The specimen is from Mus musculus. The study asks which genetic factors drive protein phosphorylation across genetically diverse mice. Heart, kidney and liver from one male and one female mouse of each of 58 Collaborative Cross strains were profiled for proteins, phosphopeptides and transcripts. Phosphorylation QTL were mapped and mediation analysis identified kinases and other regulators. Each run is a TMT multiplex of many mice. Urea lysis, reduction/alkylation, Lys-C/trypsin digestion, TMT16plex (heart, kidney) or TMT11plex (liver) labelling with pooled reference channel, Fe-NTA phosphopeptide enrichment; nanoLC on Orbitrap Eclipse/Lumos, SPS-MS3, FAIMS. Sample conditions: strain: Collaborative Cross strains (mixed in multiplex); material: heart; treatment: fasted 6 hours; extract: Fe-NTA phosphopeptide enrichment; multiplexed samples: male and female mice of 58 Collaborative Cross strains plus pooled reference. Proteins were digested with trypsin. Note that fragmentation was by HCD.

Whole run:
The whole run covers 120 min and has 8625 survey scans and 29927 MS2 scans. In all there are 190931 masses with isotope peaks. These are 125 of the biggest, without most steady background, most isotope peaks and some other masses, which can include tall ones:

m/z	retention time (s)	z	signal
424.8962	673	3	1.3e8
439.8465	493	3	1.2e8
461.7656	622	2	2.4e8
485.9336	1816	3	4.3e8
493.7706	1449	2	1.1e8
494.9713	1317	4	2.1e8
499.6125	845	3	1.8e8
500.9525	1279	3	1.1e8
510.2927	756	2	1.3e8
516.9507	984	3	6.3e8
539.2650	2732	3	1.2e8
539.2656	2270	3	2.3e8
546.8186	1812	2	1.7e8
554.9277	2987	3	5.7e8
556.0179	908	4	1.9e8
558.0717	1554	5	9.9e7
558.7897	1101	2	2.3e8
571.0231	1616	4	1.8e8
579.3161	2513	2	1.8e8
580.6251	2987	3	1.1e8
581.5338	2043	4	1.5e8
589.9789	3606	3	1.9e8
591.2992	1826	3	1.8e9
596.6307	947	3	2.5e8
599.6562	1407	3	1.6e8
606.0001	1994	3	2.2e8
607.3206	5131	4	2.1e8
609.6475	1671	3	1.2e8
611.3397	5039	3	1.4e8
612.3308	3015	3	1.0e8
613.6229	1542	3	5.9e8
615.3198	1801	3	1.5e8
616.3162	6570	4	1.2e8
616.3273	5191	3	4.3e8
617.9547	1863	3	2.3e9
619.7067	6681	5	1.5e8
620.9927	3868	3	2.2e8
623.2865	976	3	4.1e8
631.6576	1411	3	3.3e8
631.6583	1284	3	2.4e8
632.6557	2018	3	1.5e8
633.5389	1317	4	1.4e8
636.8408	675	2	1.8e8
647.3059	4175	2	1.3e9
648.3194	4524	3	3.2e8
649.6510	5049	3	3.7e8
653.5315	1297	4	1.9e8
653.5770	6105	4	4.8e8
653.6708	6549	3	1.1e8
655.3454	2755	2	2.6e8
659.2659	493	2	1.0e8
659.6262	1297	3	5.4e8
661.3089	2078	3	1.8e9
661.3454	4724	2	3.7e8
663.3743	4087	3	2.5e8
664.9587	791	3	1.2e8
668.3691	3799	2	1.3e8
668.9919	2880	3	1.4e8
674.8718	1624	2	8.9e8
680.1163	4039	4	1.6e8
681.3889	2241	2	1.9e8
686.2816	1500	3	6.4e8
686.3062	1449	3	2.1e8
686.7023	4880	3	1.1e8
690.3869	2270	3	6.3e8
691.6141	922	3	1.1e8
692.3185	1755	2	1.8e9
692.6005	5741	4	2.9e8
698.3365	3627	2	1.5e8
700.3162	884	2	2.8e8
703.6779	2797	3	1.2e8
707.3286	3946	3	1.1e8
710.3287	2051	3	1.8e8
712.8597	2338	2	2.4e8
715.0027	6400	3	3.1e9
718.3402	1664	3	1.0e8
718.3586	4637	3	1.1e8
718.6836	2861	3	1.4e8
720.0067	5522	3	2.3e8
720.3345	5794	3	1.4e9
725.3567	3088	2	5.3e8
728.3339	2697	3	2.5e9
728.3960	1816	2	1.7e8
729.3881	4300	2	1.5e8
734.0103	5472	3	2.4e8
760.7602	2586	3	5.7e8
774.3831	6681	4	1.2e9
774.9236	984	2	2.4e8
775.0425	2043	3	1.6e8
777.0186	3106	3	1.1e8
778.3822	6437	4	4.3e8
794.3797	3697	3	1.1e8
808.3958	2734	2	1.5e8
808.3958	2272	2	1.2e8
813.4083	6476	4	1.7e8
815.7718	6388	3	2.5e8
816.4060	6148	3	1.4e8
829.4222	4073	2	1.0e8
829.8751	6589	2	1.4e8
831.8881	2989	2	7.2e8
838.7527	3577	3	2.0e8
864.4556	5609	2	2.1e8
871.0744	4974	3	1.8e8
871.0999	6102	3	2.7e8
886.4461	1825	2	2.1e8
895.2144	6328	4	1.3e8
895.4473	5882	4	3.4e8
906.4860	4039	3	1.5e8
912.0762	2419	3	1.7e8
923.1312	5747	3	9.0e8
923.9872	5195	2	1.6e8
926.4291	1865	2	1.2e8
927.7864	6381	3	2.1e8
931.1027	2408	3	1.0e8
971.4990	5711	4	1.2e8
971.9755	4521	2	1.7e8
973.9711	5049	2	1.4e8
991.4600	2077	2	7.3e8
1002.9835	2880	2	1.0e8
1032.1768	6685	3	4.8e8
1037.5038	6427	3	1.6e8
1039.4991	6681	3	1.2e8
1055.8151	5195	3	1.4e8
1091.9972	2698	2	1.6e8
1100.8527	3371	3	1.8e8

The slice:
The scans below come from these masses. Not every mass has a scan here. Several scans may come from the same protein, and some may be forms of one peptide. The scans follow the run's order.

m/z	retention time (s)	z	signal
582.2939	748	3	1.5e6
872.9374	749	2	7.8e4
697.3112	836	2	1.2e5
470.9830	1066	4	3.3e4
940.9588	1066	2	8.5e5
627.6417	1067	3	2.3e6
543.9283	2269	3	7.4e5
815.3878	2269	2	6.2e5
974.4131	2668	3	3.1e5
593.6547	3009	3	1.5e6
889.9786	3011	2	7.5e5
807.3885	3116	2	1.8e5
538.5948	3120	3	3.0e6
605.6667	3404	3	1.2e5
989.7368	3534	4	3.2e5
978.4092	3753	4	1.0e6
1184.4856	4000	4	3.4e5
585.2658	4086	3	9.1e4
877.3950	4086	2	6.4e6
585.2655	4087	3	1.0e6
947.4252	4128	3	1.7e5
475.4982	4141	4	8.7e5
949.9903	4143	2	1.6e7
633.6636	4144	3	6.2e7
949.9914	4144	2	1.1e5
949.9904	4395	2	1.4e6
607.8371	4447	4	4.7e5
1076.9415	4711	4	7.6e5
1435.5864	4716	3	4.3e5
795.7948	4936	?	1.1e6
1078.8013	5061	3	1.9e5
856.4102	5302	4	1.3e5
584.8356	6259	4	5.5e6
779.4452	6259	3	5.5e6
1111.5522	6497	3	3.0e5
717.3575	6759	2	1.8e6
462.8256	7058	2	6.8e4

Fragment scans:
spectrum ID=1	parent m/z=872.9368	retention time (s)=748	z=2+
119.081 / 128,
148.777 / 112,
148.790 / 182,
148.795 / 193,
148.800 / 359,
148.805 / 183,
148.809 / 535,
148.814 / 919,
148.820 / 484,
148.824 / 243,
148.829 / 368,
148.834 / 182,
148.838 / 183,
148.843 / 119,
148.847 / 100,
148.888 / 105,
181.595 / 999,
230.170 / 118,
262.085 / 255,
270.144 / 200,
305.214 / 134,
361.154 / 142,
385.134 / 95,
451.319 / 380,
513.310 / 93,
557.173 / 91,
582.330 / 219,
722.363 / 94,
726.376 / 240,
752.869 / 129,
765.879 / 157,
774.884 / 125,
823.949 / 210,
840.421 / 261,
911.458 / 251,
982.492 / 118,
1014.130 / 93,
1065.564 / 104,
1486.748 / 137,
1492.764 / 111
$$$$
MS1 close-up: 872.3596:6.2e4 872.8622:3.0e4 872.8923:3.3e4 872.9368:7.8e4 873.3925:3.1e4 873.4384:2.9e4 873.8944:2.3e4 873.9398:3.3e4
Top hit: (+304.21)-AHS(+79.97)PC(+57.02)AQASK(+304.21), probability 90%
Peak identities: 305.214 = whole tag, 451.319 = y1+, 513.310 = b2+, 582.330 = b3-H3PO4+, 823.949 = parent-H3PO4++, 1065.564 = y7+

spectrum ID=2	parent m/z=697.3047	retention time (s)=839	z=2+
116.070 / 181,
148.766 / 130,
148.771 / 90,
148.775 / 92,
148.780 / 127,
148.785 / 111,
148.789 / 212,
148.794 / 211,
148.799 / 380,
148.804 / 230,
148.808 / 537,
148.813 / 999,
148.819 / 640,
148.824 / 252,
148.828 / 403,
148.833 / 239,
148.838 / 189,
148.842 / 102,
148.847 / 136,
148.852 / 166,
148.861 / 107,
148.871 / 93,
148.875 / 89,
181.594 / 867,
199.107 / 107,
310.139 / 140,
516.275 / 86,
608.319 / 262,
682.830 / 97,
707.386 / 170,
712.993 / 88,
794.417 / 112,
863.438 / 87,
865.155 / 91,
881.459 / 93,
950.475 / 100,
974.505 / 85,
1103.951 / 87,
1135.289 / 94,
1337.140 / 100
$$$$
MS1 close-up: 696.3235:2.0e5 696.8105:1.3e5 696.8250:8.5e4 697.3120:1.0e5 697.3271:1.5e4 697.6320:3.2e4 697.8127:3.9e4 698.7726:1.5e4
Top hit: (+304.21)-DSTVSSSET(+79.97)P, probability 75%; alternatively (+304.21)-DSTVSSS(+79.97)ETP, probability 10%
Localization is not certain.
Peak identities, taking the likeliest candidate: 116.070 = y1+, 199.107 = y2-H3PO4+, 608.319 = b3+, 707.386 = b4+, 794.417 = b5+, 863.438 = b6-H2O+, 881.459 = b6+, 950.475 = b7-H2O+

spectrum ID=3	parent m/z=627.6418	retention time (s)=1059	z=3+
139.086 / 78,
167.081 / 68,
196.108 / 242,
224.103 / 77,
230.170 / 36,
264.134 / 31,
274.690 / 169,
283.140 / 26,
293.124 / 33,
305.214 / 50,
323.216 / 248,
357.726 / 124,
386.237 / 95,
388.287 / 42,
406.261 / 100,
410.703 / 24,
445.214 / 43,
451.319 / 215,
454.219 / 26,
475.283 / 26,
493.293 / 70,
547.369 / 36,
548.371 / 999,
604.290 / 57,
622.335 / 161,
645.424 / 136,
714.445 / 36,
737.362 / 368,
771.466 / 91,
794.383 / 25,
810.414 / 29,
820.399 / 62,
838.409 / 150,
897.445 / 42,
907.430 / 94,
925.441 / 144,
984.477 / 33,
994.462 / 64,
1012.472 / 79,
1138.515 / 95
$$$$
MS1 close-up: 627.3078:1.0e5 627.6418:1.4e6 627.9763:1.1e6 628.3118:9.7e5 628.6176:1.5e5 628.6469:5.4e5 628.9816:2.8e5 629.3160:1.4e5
Top hit: (+304.21)-TSEDTSSGS(+79.97)PPK(+304.21), probability 99%
Peak identities: 274.690 = y2++, 305.214 = whole tag, 323.216 = y3++, 357.726 = y4-H3PO4++, 386.237 = y5-H3PO4++, 406.261 = b1+, 451.319 = y1+, 475.283 = b2-H2O+, 493.293 = b2+, 548.371 = y2+, 622.335 = b3+, 645.424 = y3+, 714.445 = y4-H3PO4+, 737.362 = b4+, 771.466 = y5-H3PO4+, 810.414 = a5+, 820.399 = b5-H2O+, 838.409 = b5+, 897.445 = a6+, 907.430 = b6-H2O+, 925.441 = b6+, 984.477 = a7+, 994.462 = b7-H2O+, 1012.472 = b7+, 1138.515 = b9-H3PO4+

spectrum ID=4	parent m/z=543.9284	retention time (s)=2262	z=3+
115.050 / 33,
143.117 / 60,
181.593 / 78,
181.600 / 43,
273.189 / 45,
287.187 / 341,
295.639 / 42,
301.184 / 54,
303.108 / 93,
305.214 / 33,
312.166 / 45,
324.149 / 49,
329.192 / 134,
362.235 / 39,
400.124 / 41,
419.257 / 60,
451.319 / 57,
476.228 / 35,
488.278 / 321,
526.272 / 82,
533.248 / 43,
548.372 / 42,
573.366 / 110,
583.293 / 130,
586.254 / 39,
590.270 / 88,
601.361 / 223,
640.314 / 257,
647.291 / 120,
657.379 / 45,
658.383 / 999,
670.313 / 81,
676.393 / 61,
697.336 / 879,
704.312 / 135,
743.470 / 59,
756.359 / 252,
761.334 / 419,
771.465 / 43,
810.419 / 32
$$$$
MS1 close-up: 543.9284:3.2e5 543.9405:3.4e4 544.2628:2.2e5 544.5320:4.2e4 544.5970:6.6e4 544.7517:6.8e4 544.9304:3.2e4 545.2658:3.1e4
Top hit: (+304.21)-GGS(+79.97)LGLGGGGGM(+15.99)GPR, probability 99%
Peak identities: 115.050 = internal GG, 295.639 = y6++, 305.214 = whole tag, 312.166 = y3-NH3+, 324.149 = y7++, 329.192 = y3+, 362.235 = b1+, 419.257 = b2+, 476.228 = y4+, 488.278 = b3-H3PO4+, 526.272 = y6-CH4SO+, 533.248 = y5+, 583.293 = y7-CH4SO+, 586.254 = b3+, 590.270 = y6+, 601.361 = b4-H3PO4+, 640.314 = y8-CH4SO+, 647.291 = y7+, 658.383 = b5-H3PO4+, 697.336 = y9-CH4SO+, 704.312 = y8+, 756.359 = b5+, 761.334 = y9+, 771.465 = b6-H3PO4+, 810.419 = y10-CH4SO+

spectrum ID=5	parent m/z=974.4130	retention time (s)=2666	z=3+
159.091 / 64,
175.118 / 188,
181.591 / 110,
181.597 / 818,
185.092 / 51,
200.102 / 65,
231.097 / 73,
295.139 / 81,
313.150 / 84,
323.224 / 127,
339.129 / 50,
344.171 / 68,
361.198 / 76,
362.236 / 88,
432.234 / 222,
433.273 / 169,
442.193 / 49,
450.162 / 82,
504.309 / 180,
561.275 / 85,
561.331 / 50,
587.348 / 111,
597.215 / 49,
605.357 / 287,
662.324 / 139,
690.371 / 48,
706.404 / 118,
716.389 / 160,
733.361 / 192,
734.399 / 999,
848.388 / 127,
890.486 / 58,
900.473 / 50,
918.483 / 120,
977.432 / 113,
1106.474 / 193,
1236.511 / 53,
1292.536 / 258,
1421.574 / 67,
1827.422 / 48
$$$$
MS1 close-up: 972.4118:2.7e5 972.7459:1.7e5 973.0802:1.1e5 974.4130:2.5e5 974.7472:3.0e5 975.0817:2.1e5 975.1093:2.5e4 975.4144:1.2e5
Top hit: (+304.21)-GAATEPSQEGS(+79.97)TEGEEEDATEAWR, probability 65%; alternatively (+304.21)-GAATEPSQEGST(+79.97)EGEEEDATEAWR, probability 30%; alternatively (+304.21)-GAATEPS(+79.97)QEGSTEGEEEDATEAWR, probability 5%
Localization is not certain.
Peak identities, taking the likeliest candidate: 159.091 = imm(W), 175.118 = y1+, 185.092 = internal PS, 231.097 = internal TE, 295.139 = internal PSQ-H2O, 313.150 = internal PSQ, 344.171 = y2-NH3+, 361.198 = y2+, 362.236 = b1+, 432.234 = y3+, 433.273 = b2+, 442.193 = internal EPSQ, 504.309 = b3+, 561.275 = y4+, 587.348 = b4-H2O+, 605.357 = b4+, 662.324 = y5+, 706.404 = a5+, 716.389 = b5-H2O+, 733.361 = y6+, 734.399 = b5+, 848.388 = y7+, 890.486 = a7+, 900.473 = b7-H2O+, 918.483 = b7+, 977.432 = y8+, 1106.474 = y9+, 1292.536 = y11+, 1421.574 = y12+

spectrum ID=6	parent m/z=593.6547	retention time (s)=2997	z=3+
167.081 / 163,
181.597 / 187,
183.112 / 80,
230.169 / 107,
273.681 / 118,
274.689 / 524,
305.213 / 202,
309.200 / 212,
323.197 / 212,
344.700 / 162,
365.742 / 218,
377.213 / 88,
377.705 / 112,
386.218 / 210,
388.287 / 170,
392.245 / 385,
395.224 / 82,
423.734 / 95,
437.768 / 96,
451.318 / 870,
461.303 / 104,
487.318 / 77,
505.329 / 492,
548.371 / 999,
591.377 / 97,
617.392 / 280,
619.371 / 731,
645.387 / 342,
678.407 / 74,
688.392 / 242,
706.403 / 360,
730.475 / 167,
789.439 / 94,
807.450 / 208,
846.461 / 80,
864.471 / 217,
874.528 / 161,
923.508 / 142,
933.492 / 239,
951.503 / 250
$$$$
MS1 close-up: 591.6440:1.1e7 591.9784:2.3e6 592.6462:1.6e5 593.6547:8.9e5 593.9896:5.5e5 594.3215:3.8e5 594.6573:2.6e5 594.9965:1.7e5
Top hit: (+304.21)-SLNSTGSLS(+79.97)PK(+304.21), probability 99%
Peak identities: 274.689 = y2++, 305.213 = whole tag, 309.200 = y3-H3PO4++, 365.742 = y4-H3PO4++, 392.245 = b1+, 437.768 = y6-H3PO4++, 451.318 = y1+, 487.318 = b2-H2O+, 505.329 = b2+, 548.371 = y2+, 591.377 = a3+, 617.392 = y3-H3PO4+, 619.371 = b3+, 678.407 = a4+, 688.392 = b4-H2O+, 706.403 = b4+, 730.475 = y4-H3PO4+, 789.439 = b5-H2O+, 807.450 = b5+, 846.461 = b6-H2O+, 864.471 = b6+, 874.528 = y6-H3PO4+, 923.508 = a7+, 933.492 = b7-H2O+, 951.503 = b7+

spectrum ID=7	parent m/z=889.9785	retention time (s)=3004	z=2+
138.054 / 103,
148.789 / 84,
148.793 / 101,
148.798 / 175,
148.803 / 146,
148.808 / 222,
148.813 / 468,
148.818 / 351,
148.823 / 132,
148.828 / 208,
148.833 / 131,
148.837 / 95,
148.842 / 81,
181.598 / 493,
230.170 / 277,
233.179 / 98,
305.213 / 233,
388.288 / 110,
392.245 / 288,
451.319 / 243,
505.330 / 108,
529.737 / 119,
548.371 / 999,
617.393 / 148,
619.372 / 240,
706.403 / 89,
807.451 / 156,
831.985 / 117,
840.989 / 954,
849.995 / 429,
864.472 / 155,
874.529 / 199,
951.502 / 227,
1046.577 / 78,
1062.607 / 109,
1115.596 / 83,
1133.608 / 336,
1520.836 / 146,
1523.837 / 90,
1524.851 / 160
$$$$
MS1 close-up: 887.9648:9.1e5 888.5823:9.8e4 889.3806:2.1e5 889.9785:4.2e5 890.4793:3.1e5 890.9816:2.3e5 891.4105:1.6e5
The same neutral mass as scan 6, at another charge and at about the same time. Recurring here: that scan's b2+, b3+, b4+, b5+, b6+, b7+, y1+ and y2+.
Top hit: (+304.21)-SLNSTGSLS(+79.97)PK(+304.21), probability 99%
Peak identities: 305.213 = whole tag, 392.245 = b1+, 451.319 = y1+, 505.330 = b2+, 548.371 = y2+, 617.393 = y3-H3PO4+, 619.372 = b3+, 706.403 = b4+, 807.451 = b5+, 840.989 = parent-H3PO4++, 864.472 = b6+, 874.529 = y6-H3PO4+, 951.502 = b7+, 1046.577 = b8-H2O+, 1062.607 = y8-H3PO4+, 1133.608 = b9-H3PO4+

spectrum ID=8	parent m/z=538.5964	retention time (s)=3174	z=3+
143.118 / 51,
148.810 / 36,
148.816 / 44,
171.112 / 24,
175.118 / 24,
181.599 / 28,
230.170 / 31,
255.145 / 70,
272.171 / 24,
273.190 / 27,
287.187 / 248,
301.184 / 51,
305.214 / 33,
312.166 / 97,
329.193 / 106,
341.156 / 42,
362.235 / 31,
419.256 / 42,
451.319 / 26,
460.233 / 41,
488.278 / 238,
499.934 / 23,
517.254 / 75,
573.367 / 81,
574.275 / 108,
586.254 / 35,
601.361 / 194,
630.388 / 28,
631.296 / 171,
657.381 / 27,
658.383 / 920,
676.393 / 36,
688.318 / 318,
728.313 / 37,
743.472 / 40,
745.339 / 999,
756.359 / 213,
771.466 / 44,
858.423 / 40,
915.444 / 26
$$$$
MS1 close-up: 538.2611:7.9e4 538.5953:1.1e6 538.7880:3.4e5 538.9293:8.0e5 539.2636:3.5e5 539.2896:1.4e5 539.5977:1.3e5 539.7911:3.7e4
Against scan 4, the neutral mass is about 16.00 Da lighter. The peaks in common include that scan's b1+, b2+, b3+, b5+ and y3+. Moved by the same mass: that scan's y4+ to 460.233, y5+ to 517.254, y6+ to 574.275, y7+ to 631.296, y8+ to 688.318.
Top hit: (+304.21)-GGS(+79.97)LGLGGGGGMGPR, probability 99%
Peak identities: 143.118 = internal LG-CO, 171.112 = internal LG, 175.118 = y1+, 255.145 = y2-NH3+, 272.171 = y2+, 305.214 = whole tag, 312.166 = y3-NH3+, 329.193 = y3+, 362.235 = b1+, 419.256 = b2+, 460.233 = y4+, 488.278 = b3-H3PO4+, 517.254 = y5+, 574.275 = y6+, 586.254 = b3+, 601.361 = b4-H3PO4+, 631.296 = y7+, 658.383 = b5-H3PO4+, 688.318 = y8+, 728.313 = y9-NH3+, 745.339 = y9+, 756.359 = b5+, 771.466 = b6-H3PO4+, 858.423 = y10+, 915.444 = y11+

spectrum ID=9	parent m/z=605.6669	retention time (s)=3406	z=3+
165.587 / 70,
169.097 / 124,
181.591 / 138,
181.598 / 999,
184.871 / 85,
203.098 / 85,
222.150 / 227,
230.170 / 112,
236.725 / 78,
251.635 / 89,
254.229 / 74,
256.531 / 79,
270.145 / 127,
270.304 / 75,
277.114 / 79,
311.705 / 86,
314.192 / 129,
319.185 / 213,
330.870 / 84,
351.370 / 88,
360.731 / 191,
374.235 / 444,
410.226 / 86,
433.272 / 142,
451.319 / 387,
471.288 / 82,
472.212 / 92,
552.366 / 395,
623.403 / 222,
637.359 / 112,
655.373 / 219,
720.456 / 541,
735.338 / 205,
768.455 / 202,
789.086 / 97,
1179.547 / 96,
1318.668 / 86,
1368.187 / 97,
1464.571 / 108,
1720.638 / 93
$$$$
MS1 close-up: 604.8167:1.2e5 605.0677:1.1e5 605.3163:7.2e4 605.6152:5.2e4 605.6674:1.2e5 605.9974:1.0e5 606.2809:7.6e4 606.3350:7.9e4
Top hit: (+304.21)-S(+79.97)PPSLQTPATK(+304.21), probability 99%
Peak identities: 270.145 = internal TPA, 360.731 = y4++, 451.319 = y1+, 471.288 = b2-H3PO4+, 472.212 = b1+, 552.366 = y2+, 623.403 = y3+, 655.373 = b4-H3PO4+, 720.456 = y4+, 735.338 = b4-H2O+, 768.455 = b5-H3PO4+

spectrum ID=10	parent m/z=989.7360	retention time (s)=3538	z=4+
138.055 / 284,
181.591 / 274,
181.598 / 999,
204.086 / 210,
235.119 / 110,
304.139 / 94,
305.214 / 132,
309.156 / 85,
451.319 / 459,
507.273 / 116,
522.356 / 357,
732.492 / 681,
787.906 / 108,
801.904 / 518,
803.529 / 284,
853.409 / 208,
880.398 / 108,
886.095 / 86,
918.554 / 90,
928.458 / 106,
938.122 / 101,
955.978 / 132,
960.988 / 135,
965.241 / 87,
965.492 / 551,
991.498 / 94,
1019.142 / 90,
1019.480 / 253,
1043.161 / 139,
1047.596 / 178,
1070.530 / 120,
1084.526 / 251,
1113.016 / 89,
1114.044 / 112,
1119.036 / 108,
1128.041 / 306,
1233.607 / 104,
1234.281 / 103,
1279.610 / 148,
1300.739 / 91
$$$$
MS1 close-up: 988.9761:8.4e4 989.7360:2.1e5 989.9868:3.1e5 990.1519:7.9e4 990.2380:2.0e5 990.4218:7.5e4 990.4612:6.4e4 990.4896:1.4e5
Top hit: (+304.21)-SDNEETLGRPAQPPNAGESPHS(+79.97)PGVEDAPIAK(+304.21), probability 65%; alternatively (+304.21)-SDNEETLGRPAQPPNAGES(+79.97)PHSPGVEDAPIAK(+304.21), probability 25%
Localization is not certain.
Peak identities, taking the likeliest candidate: 235.119 = internal PH, 305.214 = whole tag, 309.156 = internal PPN, 451.319 = y1+, 507.273 = b2+, 522.356 = y2+, 732.492 = y4+, 801.904 = b12++, 803.529 = y5+, 918.554 = y6+, 955.978 = b15++, 965.241 = parent-H3PO4++++, 991.498 = b16++, 1047.596 = y7+, 1084.526 = b18++, 1119.036 = b19-H2O++, 1128.041 = b19++, 1279.610 = b22-H3PO4++, 1300.739 = y10+

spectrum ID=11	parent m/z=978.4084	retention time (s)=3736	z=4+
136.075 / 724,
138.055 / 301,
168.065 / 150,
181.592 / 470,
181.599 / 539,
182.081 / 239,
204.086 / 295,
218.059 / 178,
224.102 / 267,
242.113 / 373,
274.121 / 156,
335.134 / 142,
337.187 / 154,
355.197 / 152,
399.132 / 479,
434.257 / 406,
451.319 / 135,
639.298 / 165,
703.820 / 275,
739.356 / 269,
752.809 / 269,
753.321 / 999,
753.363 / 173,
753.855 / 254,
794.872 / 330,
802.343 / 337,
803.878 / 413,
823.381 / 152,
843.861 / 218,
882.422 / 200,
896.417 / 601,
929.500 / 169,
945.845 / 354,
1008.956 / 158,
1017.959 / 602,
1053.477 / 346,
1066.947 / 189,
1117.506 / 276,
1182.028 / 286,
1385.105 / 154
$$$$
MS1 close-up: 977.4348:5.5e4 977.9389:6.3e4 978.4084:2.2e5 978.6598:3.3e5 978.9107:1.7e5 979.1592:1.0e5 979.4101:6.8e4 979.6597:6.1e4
Top hit: (+304.21)-EGS(+79.97)SEEESREVTGQQDAQEYENYQPGSLC(+57.02)GY, probability 55%; alternatively (+304.21)-EGSS(+79.97)EEESREVTGQQDAQEYENYQPGSLC(+57.02)GY, probability 30%; alternatively (+304.21)-EGSSEEES(+79.97)REVTGQQDAQEYENYQPGSLC(+57.02)GY, probability 10%
Localization is not certain.
Peak identities, taking the likeliest candidate: 136.075 = imm(Y), 182.081 = y1+, 218.059 = internal C(+57.02)G, 224.102 = internal PGS-H2O, 242.113 = internal PGS, 274.121 = internal LC(+57.02), 355.197 = internal PGSL, 399.132 = y3+, 434.257 = b1+, 639.298 = b9-H3PO4++, 703.820 = b10-H3PO4++, 752.809 = b10++, 753.321 = y7+, 802.343 = b11++, 803.878 = b12-H3PO4++, 843.861 = b12-H2O++, 896.417 = b14-H3PO4++, 1017.959 = b16-H3PO4++, 1053.477 = b17-H3PO4++, 1066.947 = b16++, 1117.506 = b18-H3PO4++, 1182.028 = b19-H3PO4++, 1385.105 = b22-H3PO4++

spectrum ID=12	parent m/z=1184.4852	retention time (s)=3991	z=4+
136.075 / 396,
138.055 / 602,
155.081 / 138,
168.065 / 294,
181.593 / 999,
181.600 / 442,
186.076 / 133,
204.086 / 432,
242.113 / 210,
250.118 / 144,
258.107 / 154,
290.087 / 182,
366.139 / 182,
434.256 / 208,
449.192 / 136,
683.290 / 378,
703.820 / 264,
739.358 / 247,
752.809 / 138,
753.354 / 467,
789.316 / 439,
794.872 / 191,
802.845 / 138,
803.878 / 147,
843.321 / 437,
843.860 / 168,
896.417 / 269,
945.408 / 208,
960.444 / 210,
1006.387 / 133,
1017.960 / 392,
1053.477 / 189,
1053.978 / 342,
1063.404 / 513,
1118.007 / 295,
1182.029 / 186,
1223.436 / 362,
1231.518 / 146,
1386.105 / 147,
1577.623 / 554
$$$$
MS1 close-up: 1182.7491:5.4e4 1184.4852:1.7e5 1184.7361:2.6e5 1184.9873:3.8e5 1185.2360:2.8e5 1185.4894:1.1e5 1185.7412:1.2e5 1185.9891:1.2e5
Top hit: (+304.21)-EGS(+79.97)SEEESREVTGQQDAQEYENYQPGSLC(+57.02)GYC(+57.02)SFC(+57.02)NR, probability 55%; alternatively (+304.21)-EGSS(+79.97)EEESREVTGQQDAQEYENYQPGSLC(+57.02)GYC(+57.02)SFC(+57.02)NR, probability 30%
Localization is not certain.
Peak identities, taking the likeliest candidate: 136.075 = imm(Y), 155.081 = internal PG, 242.113 = internal PGS, 258.107 = internal QE, 434.256 = b1+, 449.192 = y3+, 683.290 = y5+, 703.820 = b10-H3PO4++, 752.809 = b10++, 753.354 = b11-H3PO4++, 789.316 = y13++, 803.878 = b12-H3PO4++, 843.321 = y6+, 843.860 = b12-H2O++, 896.417 = b14-H3PO4++, 945.408 = b14++, 960.444 = b15-H3PO4++, 1006.387 = y7+, 1017.960 = b16-H3PO4++, 1053.477 = b17-H3PO4++, 1053.978 = b17-H3PO4++ M+1, 1063.404 = y8+, 1182.029 = b19-H3PO4++, 1223.436 = y9+, 1577.623 = y13+

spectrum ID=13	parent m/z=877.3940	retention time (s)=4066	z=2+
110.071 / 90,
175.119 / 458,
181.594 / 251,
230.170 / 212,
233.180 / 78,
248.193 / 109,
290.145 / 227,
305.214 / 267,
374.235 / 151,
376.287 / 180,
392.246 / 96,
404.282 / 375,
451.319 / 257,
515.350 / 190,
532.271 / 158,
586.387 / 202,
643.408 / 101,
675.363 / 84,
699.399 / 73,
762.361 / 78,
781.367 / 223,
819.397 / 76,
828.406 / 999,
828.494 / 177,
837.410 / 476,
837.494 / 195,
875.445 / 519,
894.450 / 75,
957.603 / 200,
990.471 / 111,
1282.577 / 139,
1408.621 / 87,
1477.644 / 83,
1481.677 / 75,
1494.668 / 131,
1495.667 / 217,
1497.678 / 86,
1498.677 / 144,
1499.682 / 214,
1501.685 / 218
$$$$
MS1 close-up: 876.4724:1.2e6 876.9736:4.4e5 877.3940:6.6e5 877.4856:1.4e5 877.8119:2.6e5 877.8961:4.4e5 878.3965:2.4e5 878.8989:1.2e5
Top hit: (+304.21)-S(+79.97)YEDLTELEDR, probability 99%
Peak identities: 175.119 = y1+, 290.145 = y2+, 305.214 = whole tag, 532.271 = y4+, 762.361 = y6+, 781.367 = b4-H3PO4+, 828.406 = parent-H3PO4++, 875.445 = y7+, 894.450 = b5-H3PO4+, 990.471 = y8+, 1282.577 = y10+

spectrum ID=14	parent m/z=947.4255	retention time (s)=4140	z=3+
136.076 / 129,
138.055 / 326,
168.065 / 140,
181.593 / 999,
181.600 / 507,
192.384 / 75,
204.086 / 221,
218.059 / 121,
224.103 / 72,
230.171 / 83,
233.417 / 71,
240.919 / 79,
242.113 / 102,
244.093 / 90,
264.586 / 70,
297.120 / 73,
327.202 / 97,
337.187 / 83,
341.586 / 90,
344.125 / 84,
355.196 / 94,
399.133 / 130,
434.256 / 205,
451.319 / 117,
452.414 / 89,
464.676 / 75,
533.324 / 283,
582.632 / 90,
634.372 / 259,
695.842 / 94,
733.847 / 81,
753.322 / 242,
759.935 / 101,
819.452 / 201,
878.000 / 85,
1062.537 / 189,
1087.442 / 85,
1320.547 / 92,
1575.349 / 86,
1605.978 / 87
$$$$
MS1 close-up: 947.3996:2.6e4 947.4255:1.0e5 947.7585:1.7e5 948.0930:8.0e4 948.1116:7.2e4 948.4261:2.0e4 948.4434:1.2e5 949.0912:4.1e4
Top hit: (+304.21)-EVTGQQDAQEYENYQPGSLC(+57.02)GY, probability 90%
Peak identities: 136.076 = imm(Y), 224.103 = internal PGS-H2O, 242.113 = internal PGS, 355.196 = internal PGSL, 399.133 = y3+, 434.256 = b1+, 533.324 = b2+, 634.372 = b3+, 753.322 = y7+, 819.452 = b5+, 1062.537 = b7+

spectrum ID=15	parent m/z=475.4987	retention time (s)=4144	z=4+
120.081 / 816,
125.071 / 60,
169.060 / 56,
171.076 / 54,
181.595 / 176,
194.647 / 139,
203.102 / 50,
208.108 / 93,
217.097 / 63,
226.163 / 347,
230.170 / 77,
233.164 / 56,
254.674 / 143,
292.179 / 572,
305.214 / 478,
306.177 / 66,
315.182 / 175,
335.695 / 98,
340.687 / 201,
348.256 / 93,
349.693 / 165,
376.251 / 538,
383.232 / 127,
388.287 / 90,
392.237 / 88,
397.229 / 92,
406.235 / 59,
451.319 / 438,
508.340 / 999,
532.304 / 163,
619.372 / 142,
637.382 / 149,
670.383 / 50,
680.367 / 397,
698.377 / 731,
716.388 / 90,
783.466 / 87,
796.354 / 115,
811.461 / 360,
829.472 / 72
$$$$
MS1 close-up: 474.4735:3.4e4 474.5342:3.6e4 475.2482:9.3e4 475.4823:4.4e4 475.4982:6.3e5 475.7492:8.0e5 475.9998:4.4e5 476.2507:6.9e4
Top hit: (+304.21)-ASS(+79.97)PSLFSTEGK(+304.21), probability 85%; alternatively (+304.21)-AS(+79.97)SPSLFSTEGK(+304.21), probability 15%
Localization is not certain.
Peak identities, taking the likeliest candidate: 120.081 = imm(F), 226.163 = y1++, 254.674 = y2++, 305.214 = whole tag, 348.256 = a1+, 376.251 = b1+, 451.319 = y1+, 508.340 = y2+, 532.304 = b3-H3PO4+, 619.372 = y3-H2O+, 637.382 = y3+, 716.388 = b5-H3PO4+, 796.354 = b5-H2O+, 829.472 = b6-H3PO4+

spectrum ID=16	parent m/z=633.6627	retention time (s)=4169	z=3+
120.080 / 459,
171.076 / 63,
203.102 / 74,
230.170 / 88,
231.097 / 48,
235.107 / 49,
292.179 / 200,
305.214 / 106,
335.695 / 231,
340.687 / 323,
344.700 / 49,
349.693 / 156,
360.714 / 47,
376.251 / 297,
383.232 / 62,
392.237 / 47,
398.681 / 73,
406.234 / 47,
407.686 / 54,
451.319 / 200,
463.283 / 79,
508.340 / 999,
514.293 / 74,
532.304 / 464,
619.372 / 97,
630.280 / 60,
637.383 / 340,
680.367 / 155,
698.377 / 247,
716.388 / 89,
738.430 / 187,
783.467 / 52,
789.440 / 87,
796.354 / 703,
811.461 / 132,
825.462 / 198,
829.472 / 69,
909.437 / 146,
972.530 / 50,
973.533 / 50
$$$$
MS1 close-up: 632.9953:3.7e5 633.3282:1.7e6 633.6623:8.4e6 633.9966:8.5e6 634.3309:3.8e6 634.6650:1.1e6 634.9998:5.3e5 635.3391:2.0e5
The same neutral mass as scan 15, at another charge and at about the same time. The peaks in common include that scan's b1+, y1+, y2+ and y3+.
Top hit: (+304.21)-ASS(+79.97)PSLFSTEGK(+304.21), probability 98%
Peak identities: 120.080 = imm(F), 203.102 = internal TE-CO, 231.097 = internal TE, 235.107 = internal FS, 305.214 = whole tag, 360.714 = y4-H2O++, 376.251 = b1+, 451.319 = y1+, 463.283 = b2+, 508.340 = y2+, 532.304 = b3-H3PO4+, 619.372 = y3-H2O+, 630.280 = b3+, 637.383 = y3+, 716.388 = b5-H3PO4+, 738.430 = y4+, 796.354 = b5-H2O+, 825.462 = y5+, 829.472 = b6-H3PO4+, 909.437 = b6-H2O+, 972.530 = y6+, 973.533 = y6+ M+1

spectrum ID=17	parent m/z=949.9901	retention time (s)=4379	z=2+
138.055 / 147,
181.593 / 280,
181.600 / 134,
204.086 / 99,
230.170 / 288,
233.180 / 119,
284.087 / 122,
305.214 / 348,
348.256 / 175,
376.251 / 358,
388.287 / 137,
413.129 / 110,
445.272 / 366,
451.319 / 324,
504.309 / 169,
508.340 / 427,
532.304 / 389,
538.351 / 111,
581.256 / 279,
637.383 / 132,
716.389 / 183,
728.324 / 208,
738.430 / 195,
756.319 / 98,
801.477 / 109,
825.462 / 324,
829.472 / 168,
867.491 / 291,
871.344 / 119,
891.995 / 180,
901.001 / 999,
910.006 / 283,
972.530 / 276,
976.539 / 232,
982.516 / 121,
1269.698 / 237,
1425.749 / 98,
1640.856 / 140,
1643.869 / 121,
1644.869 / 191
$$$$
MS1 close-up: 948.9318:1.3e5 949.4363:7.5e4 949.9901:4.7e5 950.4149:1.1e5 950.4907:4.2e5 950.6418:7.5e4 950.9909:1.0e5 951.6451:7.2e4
The same neutral mass as scan 15, at another charge, but 4 min later. Recurring here: that scan's b1+, y1+, y2+ and y3+.
Top hit: (+304.21)-ASS(+79.97)PSLFSTEGK(+304.21), probability 55%; alternatively (+304.21)-AS(+79.97)SPSLFSTEGK(+304.21), probability 45%
Localization is not certain.
Peak identities, taking the likeliest candidate: 305.214 = whole tag, 348.256 = a1+, 376.251 = b1+, 445.272 = b2-H2O+, 451.319 = y1+, 508.340 = y2+, 532.304 = b3-H3PO4+, 637.383 = y3+, 716.389 = b5-H3PO4+, 738.430 = y4+, 825.462 = y5+, 829.472 = b6-H3PO4+, 901.001 = parent-H3PO4++, 972.530 = y6+, 976.539 = b7-H3PO4+, 1269.698 = y9+, 1425.749 = y11-H3PO4+

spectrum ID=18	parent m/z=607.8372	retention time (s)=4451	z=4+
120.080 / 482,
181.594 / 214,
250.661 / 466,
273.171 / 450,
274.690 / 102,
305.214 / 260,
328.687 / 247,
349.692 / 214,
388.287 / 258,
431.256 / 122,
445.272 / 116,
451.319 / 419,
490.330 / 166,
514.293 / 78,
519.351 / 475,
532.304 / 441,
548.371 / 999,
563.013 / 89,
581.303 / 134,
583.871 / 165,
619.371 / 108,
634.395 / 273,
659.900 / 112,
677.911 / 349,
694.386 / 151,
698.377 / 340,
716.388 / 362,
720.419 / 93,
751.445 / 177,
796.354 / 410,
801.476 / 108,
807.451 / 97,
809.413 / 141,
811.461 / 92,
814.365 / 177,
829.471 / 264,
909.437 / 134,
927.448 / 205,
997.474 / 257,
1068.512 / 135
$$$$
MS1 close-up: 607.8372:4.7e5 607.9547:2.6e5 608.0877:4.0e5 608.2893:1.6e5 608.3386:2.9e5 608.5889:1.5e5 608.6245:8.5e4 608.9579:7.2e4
Top hit: (+304.21)-ASS(+79.97)PSLFSTEGK(+304.21)PK(+304.21), probability 60%; alternatively (+304.21)-AS(+79.97)SPSLFSTEGK(+304.21)PK(+304.21), probability 35%
Localization is not certain.
Peak identities, taking the likeliest candidate: 120.080 = imm(F), 274.690 = y2++, 305.214 = whole tag, 445.272 = b2-H2O+, 451.319 = y1+, 490.330 = internal GK(+304.21), 519.351 = y4++, 532.304 = b3-H3PO4+, 548.371 = y2+, 583.871 = y5++, 619.371 = internal EGK(+304.21), 634.395 = y6++, 677.911 = y7++, 716.388 = b5-H3PO4+, 720.419 = internal TEGK(+304.21), 751.445 = y8++, 796.354 = b5-H2O+, 814.365 = b5+, 829.471 = b6-H3PO4+, 909.437 = b6-H2O+, 927.448 = b6+

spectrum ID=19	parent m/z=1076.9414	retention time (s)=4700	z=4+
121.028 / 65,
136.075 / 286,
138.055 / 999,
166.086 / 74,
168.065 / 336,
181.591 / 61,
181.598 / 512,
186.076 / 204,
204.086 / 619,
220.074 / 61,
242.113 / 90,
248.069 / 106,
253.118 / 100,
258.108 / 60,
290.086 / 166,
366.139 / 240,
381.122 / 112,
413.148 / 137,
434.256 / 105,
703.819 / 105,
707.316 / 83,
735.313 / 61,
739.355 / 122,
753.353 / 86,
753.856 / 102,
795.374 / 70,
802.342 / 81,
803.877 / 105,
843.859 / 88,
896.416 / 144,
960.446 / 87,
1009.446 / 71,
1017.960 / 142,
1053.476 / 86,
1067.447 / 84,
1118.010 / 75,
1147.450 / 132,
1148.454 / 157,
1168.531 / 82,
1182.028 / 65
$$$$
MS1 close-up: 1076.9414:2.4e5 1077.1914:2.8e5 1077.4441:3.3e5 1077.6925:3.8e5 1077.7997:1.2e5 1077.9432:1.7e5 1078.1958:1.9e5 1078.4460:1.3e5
Top hit: (+304.21)-EGS(+79.97)SEEESREVTGQQDAQEYENYQPGSLC(+57.02)GYC(+57.02)SF, probability 40%; alternatively (+304.21)-EGSS(+79.97)EEESREVTGQQDAQEYENYQPGSLC(+57.02)GYC(+57.02)SF, probability 30%; alternatively (+304.21)-EGSSEEES(+79.97)REVTGQQDAQEYENYQPGSLC(+57.02)GYC(+57.02)SF, probability 20%
Localization is not certain.
Peak identities, taking the likeliest candidate: 136.075 = imm(Y), 166.086 = y1+, 242.113 = internal PGS, 253.118 = y2+, 381.122 = internal C(+57.02)GY, 413.148 = y3+, 434.256 = b1+, 703.819 = b10-H3PO4++, 753.353 = b11-H3PO4++, 753.856 = b11-H3PO4++ M+1, 802.342 = b11++, 803.877 = b12-H3PO4++, 843.859 = b12-H2O++, 896.416 = b14-H3PO4++, 960.446 = b15-H3PO4++, 1017.960 = b16-H3PO4++, 1053.476 = b17-H3PO4++, 1147.450 = y10+, 1148.454 = y10+ M+1, 1182.028 = b19-H3PO4++

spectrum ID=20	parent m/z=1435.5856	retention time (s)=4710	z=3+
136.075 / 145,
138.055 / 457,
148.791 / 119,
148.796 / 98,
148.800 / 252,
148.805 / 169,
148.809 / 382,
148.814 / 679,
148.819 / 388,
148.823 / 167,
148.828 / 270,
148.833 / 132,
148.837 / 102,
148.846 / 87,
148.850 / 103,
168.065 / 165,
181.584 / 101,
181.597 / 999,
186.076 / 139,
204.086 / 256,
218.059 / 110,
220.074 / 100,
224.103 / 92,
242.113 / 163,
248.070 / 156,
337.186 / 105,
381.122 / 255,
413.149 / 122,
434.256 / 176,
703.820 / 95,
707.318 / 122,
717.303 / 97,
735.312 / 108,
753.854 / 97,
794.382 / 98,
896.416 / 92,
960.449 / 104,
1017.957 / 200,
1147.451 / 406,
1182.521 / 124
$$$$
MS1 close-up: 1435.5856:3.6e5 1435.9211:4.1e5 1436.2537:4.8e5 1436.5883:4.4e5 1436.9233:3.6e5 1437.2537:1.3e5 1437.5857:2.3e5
Top hit: (+304.21)-EGSSEEES(+79.97)REVTGQQDAQEYENYQPGSLC(+57.02)GYC(+57.02)SF, probability 40%; alternatively (+304.21)-EGSSEEESREVT(+79.97)GQQDAQEYENYQPGSLC(+57.02)GYC(+57.02)SF, probability 5%; alternatively (+304.21)-EGSS(+79.97)EEESREVTGQQDAQEYENYQPGSLC(+57.02)GYC(+57.02)SF, probability 5%
Localization is not certain.
Peak identities, taking the likeliest candidate: 136.075 = imm(Y), 413.149 = y3+, 434.256 = b1+, 703.820 = b10-H3PO4++, 794.382 = b5+, 896.416 = b14-H3PO4++, 960.449 = b15-H3PO4++, 1017.957 = b16-H3PO4++, 1147.451 = y10+

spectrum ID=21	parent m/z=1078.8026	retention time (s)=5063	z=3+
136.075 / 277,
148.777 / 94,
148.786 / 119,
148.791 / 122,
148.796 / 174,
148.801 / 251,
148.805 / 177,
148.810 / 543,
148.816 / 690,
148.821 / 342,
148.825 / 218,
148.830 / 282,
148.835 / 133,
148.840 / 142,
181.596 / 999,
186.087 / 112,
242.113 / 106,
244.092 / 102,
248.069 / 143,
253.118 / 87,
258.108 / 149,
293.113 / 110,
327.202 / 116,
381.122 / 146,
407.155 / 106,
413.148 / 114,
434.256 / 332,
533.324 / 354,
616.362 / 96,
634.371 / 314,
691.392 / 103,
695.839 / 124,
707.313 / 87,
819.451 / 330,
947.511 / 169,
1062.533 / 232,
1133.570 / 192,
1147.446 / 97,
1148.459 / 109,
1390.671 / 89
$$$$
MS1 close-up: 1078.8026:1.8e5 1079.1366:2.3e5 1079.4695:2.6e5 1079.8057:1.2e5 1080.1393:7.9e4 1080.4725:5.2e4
Compared with scan 14, the neutral mass is about 394.13 Da heavier. Shared peaks include that scan's b1+, b2+, b3+, b5+ and b7+. Shifted by that mass: scan 14's y7+ to 1147.446 (y10+ here).
Top hit: (+304.21)-EVTGQQDAQEYENYQPGSLC(+57.02)GYC(+57.02)SF, probability 99%
Peak identities: 136.075 = imm(Y), 242.113 = internal PGS, 253.118 = y2+, 381.122 = internal C(+57.02)GY, 407.155 = internal YEN, 413.148 = y3+, 434.256 = b1+, 533.324 = b2+, 616.362 = b3-H2O+, 634.371 = b3+, 691.392 = b4+, 819.451 = b5+, 947.511 = b6+, 1062.533 = b7+, 1133.570 = b8+, 1147.446 = y10+, 1148.459 = y10+ M+1, 1390.671 = b10+

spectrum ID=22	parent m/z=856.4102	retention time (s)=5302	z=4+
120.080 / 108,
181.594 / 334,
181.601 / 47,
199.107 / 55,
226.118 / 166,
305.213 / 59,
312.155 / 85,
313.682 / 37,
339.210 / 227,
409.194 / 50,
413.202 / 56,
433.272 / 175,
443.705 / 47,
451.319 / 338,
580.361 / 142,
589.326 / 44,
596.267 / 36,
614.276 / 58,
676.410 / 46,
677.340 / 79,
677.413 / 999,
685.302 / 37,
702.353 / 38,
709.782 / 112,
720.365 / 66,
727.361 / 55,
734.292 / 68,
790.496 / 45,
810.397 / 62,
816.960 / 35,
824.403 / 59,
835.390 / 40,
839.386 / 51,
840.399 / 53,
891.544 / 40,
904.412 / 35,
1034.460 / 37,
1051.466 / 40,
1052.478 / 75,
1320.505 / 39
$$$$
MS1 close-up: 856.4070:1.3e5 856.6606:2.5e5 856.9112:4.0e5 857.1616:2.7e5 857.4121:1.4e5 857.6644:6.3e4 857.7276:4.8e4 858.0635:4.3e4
Top hit: no reliable match

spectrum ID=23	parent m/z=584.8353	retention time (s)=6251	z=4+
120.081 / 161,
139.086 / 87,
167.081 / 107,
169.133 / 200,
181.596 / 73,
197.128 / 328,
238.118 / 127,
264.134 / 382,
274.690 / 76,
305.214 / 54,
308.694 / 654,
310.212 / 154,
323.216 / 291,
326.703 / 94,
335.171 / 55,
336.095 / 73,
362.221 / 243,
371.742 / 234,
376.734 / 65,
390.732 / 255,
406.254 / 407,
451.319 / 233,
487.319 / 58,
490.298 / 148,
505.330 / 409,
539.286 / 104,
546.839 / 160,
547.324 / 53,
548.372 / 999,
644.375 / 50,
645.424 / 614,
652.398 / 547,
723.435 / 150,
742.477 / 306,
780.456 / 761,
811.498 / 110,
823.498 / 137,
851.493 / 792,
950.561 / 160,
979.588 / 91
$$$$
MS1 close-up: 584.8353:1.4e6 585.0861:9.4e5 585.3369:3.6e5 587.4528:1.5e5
Top hit: (+304.21)-TVFAGAVPVLPAS(+79.97)PPPK(+304.21), probability 99%
Peak identities: 120.081 = imm(F), 169.133 = internal VP-CO, 197.128 = internal VP, 274.690 = y2++, 305.214 = whole tag, 310.212 = internal PVL, 323.216 = y3++, 336.095 = internal PAS(+79.97), 371.742 = y4++, 406.254 = y5-H3PO4++, 451.319 = y1+, 487.319 = b2-H2O+, 490.298 = y7-H3PO4++, 505.330 = b2+, 539.286 = y7++, 546.839 = y8-H3PO4++, 548.372 = y2+, 645.424 = y3+, 652.398 = b3+, 723.435 = b4+, 742.477 = y4+, 780.456 = b5+, 811.498 = y5-H3PO4+, 823.498 = a6+, 851.493 = b6+, 950.561 = b7+, 979.588 = y7-H3PO4+

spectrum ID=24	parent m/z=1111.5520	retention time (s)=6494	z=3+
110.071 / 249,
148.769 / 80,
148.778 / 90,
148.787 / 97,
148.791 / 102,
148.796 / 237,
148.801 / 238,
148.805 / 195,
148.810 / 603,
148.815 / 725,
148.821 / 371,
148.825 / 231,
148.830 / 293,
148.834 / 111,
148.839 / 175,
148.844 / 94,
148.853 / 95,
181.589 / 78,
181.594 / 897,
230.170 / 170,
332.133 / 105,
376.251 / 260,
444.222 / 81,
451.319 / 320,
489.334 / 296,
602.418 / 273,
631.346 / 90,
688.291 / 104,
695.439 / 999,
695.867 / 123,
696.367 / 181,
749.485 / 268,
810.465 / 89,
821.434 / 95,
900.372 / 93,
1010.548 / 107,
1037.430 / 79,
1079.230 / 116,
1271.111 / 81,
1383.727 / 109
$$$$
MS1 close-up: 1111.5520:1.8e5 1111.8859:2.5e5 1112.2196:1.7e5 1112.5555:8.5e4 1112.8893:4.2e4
Top hit: (+304.21)-ALLFS(+79.97)NNSQELHPDPFQAEDPFK(+304.21), probability 60%; alternatively (+304.21)-ALLFSNNS(+79.97)QELHPDPFQAEDPFK(+304.21), probability 30%
Localization is not certain.
Peak identities, taking the likeliest candidate: 110.071 = imm(H), 376.251 = b1+, 444.222 = internal PFQA, 451.319 = y1+, 489.334 = b2+, 602.418 = b3+, 688.291 = internal PFQAED, 695.439 = y3+, 749.485 = b4+, 810.465 = y4+, 1010.548 = y6+

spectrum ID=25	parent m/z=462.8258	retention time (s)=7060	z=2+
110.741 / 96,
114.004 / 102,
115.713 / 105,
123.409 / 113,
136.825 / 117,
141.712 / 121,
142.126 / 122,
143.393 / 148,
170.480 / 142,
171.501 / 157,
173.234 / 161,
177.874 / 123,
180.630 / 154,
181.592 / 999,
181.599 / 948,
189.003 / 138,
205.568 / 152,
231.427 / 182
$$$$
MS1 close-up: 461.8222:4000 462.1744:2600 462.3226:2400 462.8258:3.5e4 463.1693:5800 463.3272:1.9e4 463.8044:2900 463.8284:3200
Top hit: none found

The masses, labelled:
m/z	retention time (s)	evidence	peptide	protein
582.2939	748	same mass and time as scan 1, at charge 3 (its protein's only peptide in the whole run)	(+304.21)-AHS(+79.97)PC(+57.02)AQASK(+304.21)	Sec31b (rests on one peptide)
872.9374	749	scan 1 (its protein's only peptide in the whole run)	(+304.21)-AHS(+79.97)PC(+57.02)AQASK(+304.21)	Sec31b (rests on one peptide)
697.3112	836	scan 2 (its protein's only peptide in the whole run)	(+304.21)-DSTVSSSET(+79.97)P (site uncertain)	Fadd (rests on one peptide)
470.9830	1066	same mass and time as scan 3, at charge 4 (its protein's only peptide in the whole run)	(+304.21)-TSEDTSSGS(+79.97)PPK(+304.21)	Api5 (rests on one peptide)
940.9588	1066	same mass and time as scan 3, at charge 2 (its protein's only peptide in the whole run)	(+304.21)-TSEDTSSGS(+79.97)PPK(+304.21)	Api5 (rests on one peptide)
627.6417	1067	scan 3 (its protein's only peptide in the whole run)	(+304.21)-TSEDTSSGS(+79.97)PPK(+304.21)	Api5 (rests on one peptide)
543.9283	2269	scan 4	(+304.21)-GGS(+79.97)LGLGGGGGM(+15.99)GPR	Efnb3
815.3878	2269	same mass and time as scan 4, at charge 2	(+304.21)-GGS(+79.97)LGLGGGGGM(+15.99)GPR	Efnb3
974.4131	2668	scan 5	(+304.21)-GAATEPSQEGS(+79.97)TEGEEEDATEAWR (site uncertain)	Mon1a
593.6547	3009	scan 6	(+304.21)-SLNSTGSLS(+79.97)PK(+304.21)	Eps15l1
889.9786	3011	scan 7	(+304.21)-SLNSTGSLS(+79.97)PK(+304.21)	Eps15l1
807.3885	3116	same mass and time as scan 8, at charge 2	(+304.21)-GGS(+79.97)LGLGGGGGMGPR	Efnb3
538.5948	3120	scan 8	(+304.21)-GGS(+79.97)LGLGGGGGMGPR	Efnb3
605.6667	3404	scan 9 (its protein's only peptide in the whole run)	(+304.21)-S(+79.97)PPSLQTPATK(+304.21)	Mta3 (rests on one peptide)
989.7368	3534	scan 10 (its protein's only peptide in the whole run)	(+304.21)-SDNEETLGRPAQPPNAGESPHS(+79.97)PGVEDAPIAK(+304.21) (site uncertain)	Lima1 (rests on one peptide)
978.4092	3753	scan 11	(+304.21)-EGS(+79.97)SEEESREVTGQQDAQEYENYQPGSLC(+57.02)GY (site uncertain)	Hrc
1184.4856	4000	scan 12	(+304.21)-EGS(+79.97)SEEESREVTGQQDAQEYENYQPGSLC(+57.02)GYC(+57.02)SFC(+57.02)NR (site uncertain)	Hrc
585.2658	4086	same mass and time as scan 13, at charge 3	(+304.21)-S(+79.97)YEDLTELEDR	Mon1a
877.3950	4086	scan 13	(+304.21)-S(+79.97)YEDLTELEDR	Mon1a
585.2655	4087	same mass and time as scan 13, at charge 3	(+304.21)-S(+79.97)YEDLTELEDR	Mon1a
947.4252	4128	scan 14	(+304.21)-EVTGQQDAQEYENYQPGSLC(+57.02)GY	Hrc
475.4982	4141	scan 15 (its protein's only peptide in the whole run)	(+304.21)-ASS(+79.97)PSLFSTEGK(+304.21) (site uncertain)	Sh3kbp1 (rests on one peptide)
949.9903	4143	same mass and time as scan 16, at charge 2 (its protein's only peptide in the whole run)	(+304.21)-ASS(+79.97)PSLFSTEGK(+304.21)	Sh3kbp1 (rests on one peptide)
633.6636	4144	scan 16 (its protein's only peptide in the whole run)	(+304.21)-ASS(+79.97)PSLFSTEGK(+304.21)	Sh3kbp1 (rests on one peptide)
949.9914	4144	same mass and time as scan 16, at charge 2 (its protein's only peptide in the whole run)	(+304.21)-ASS(+79.97)PSLFSTEGK(+304.21)	Sh3kbp1 (rests on one peptide)
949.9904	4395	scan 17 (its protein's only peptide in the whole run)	(+304.21)-ASS(+79.97)PSLFSTEGK(+304.21) (site uncertain)	Sh3kbp1 (rests on one peptide)
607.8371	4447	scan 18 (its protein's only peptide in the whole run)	(+304.21)-ASS(+79.97)PSLFSTEGK(+304.21)PK(+304.21) (site uncertain)	Sh3kbp1 (rests on one peptide)
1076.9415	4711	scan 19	(+304.21)-EGS(+79.97)SEEESREVTGQQDAQEYENYQPGSLC(+57.02)GYC(+57.02)SF (site uncertain)	Hrc
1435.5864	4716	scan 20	(+304.21)-EGSSEEES(+79.97)REVTGQQDAQEYENYQPGSLC(+57.02)GYC(+57.02)SF (only a guess)	Hrc, if the peptide is right
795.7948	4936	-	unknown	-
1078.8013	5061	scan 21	(+304.21)-EVTGQQDAQEYENYQPGSLC(+57.02)GYC(+57.02)SF	Hrc
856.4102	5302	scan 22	unknown	-
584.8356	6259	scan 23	(+304.21)-TVFAGAVPVLPAS(+79.97)PPPK(+304.21)	Eps15l1
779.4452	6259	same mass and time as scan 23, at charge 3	(+304.21)-TVFAGAVPVLPAS(+79.97)PPPK(+304.21)	Eps15l1
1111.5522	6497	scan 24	(+304.21)-ALLFS(+79.97)NNSQELHPDPFQAEDPFK(+304.21) (site uncertain)	Eps15l1
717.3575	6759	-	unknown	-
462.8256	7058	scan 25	unknown	-

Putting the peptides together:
- Scans 5 and 13: 2 peptides of Vacuolar fusion protein MON1 homolog A (Mon1a, Q6PDG8). These scans cover residues 56-66 and 130-153 of its 556 residues.
- Scans 6, 7, 23 and 24: 3 peptides of Epidermal growth factor receptor substrate 15-like 1 (Eps15l1, Q60902). These scans cover residues 217-233, 247-257 and 603-625 of its 907 residues.
- Scans 11, 12, 14, 19 and 21: 5 peptides of Histidine rich calcium binding protein (Hrc, G5E8J6). These scans cover residues 638-674 of its 738 residues. Scan 20 may belong here too.
- Scans 15, 16, 17 and 18: 2 peptides of SH3 domain-containing kinase-binding protein 1 (Sh3kbp1, Q8R550). These scans cover residues 629-642 of its 709 residues.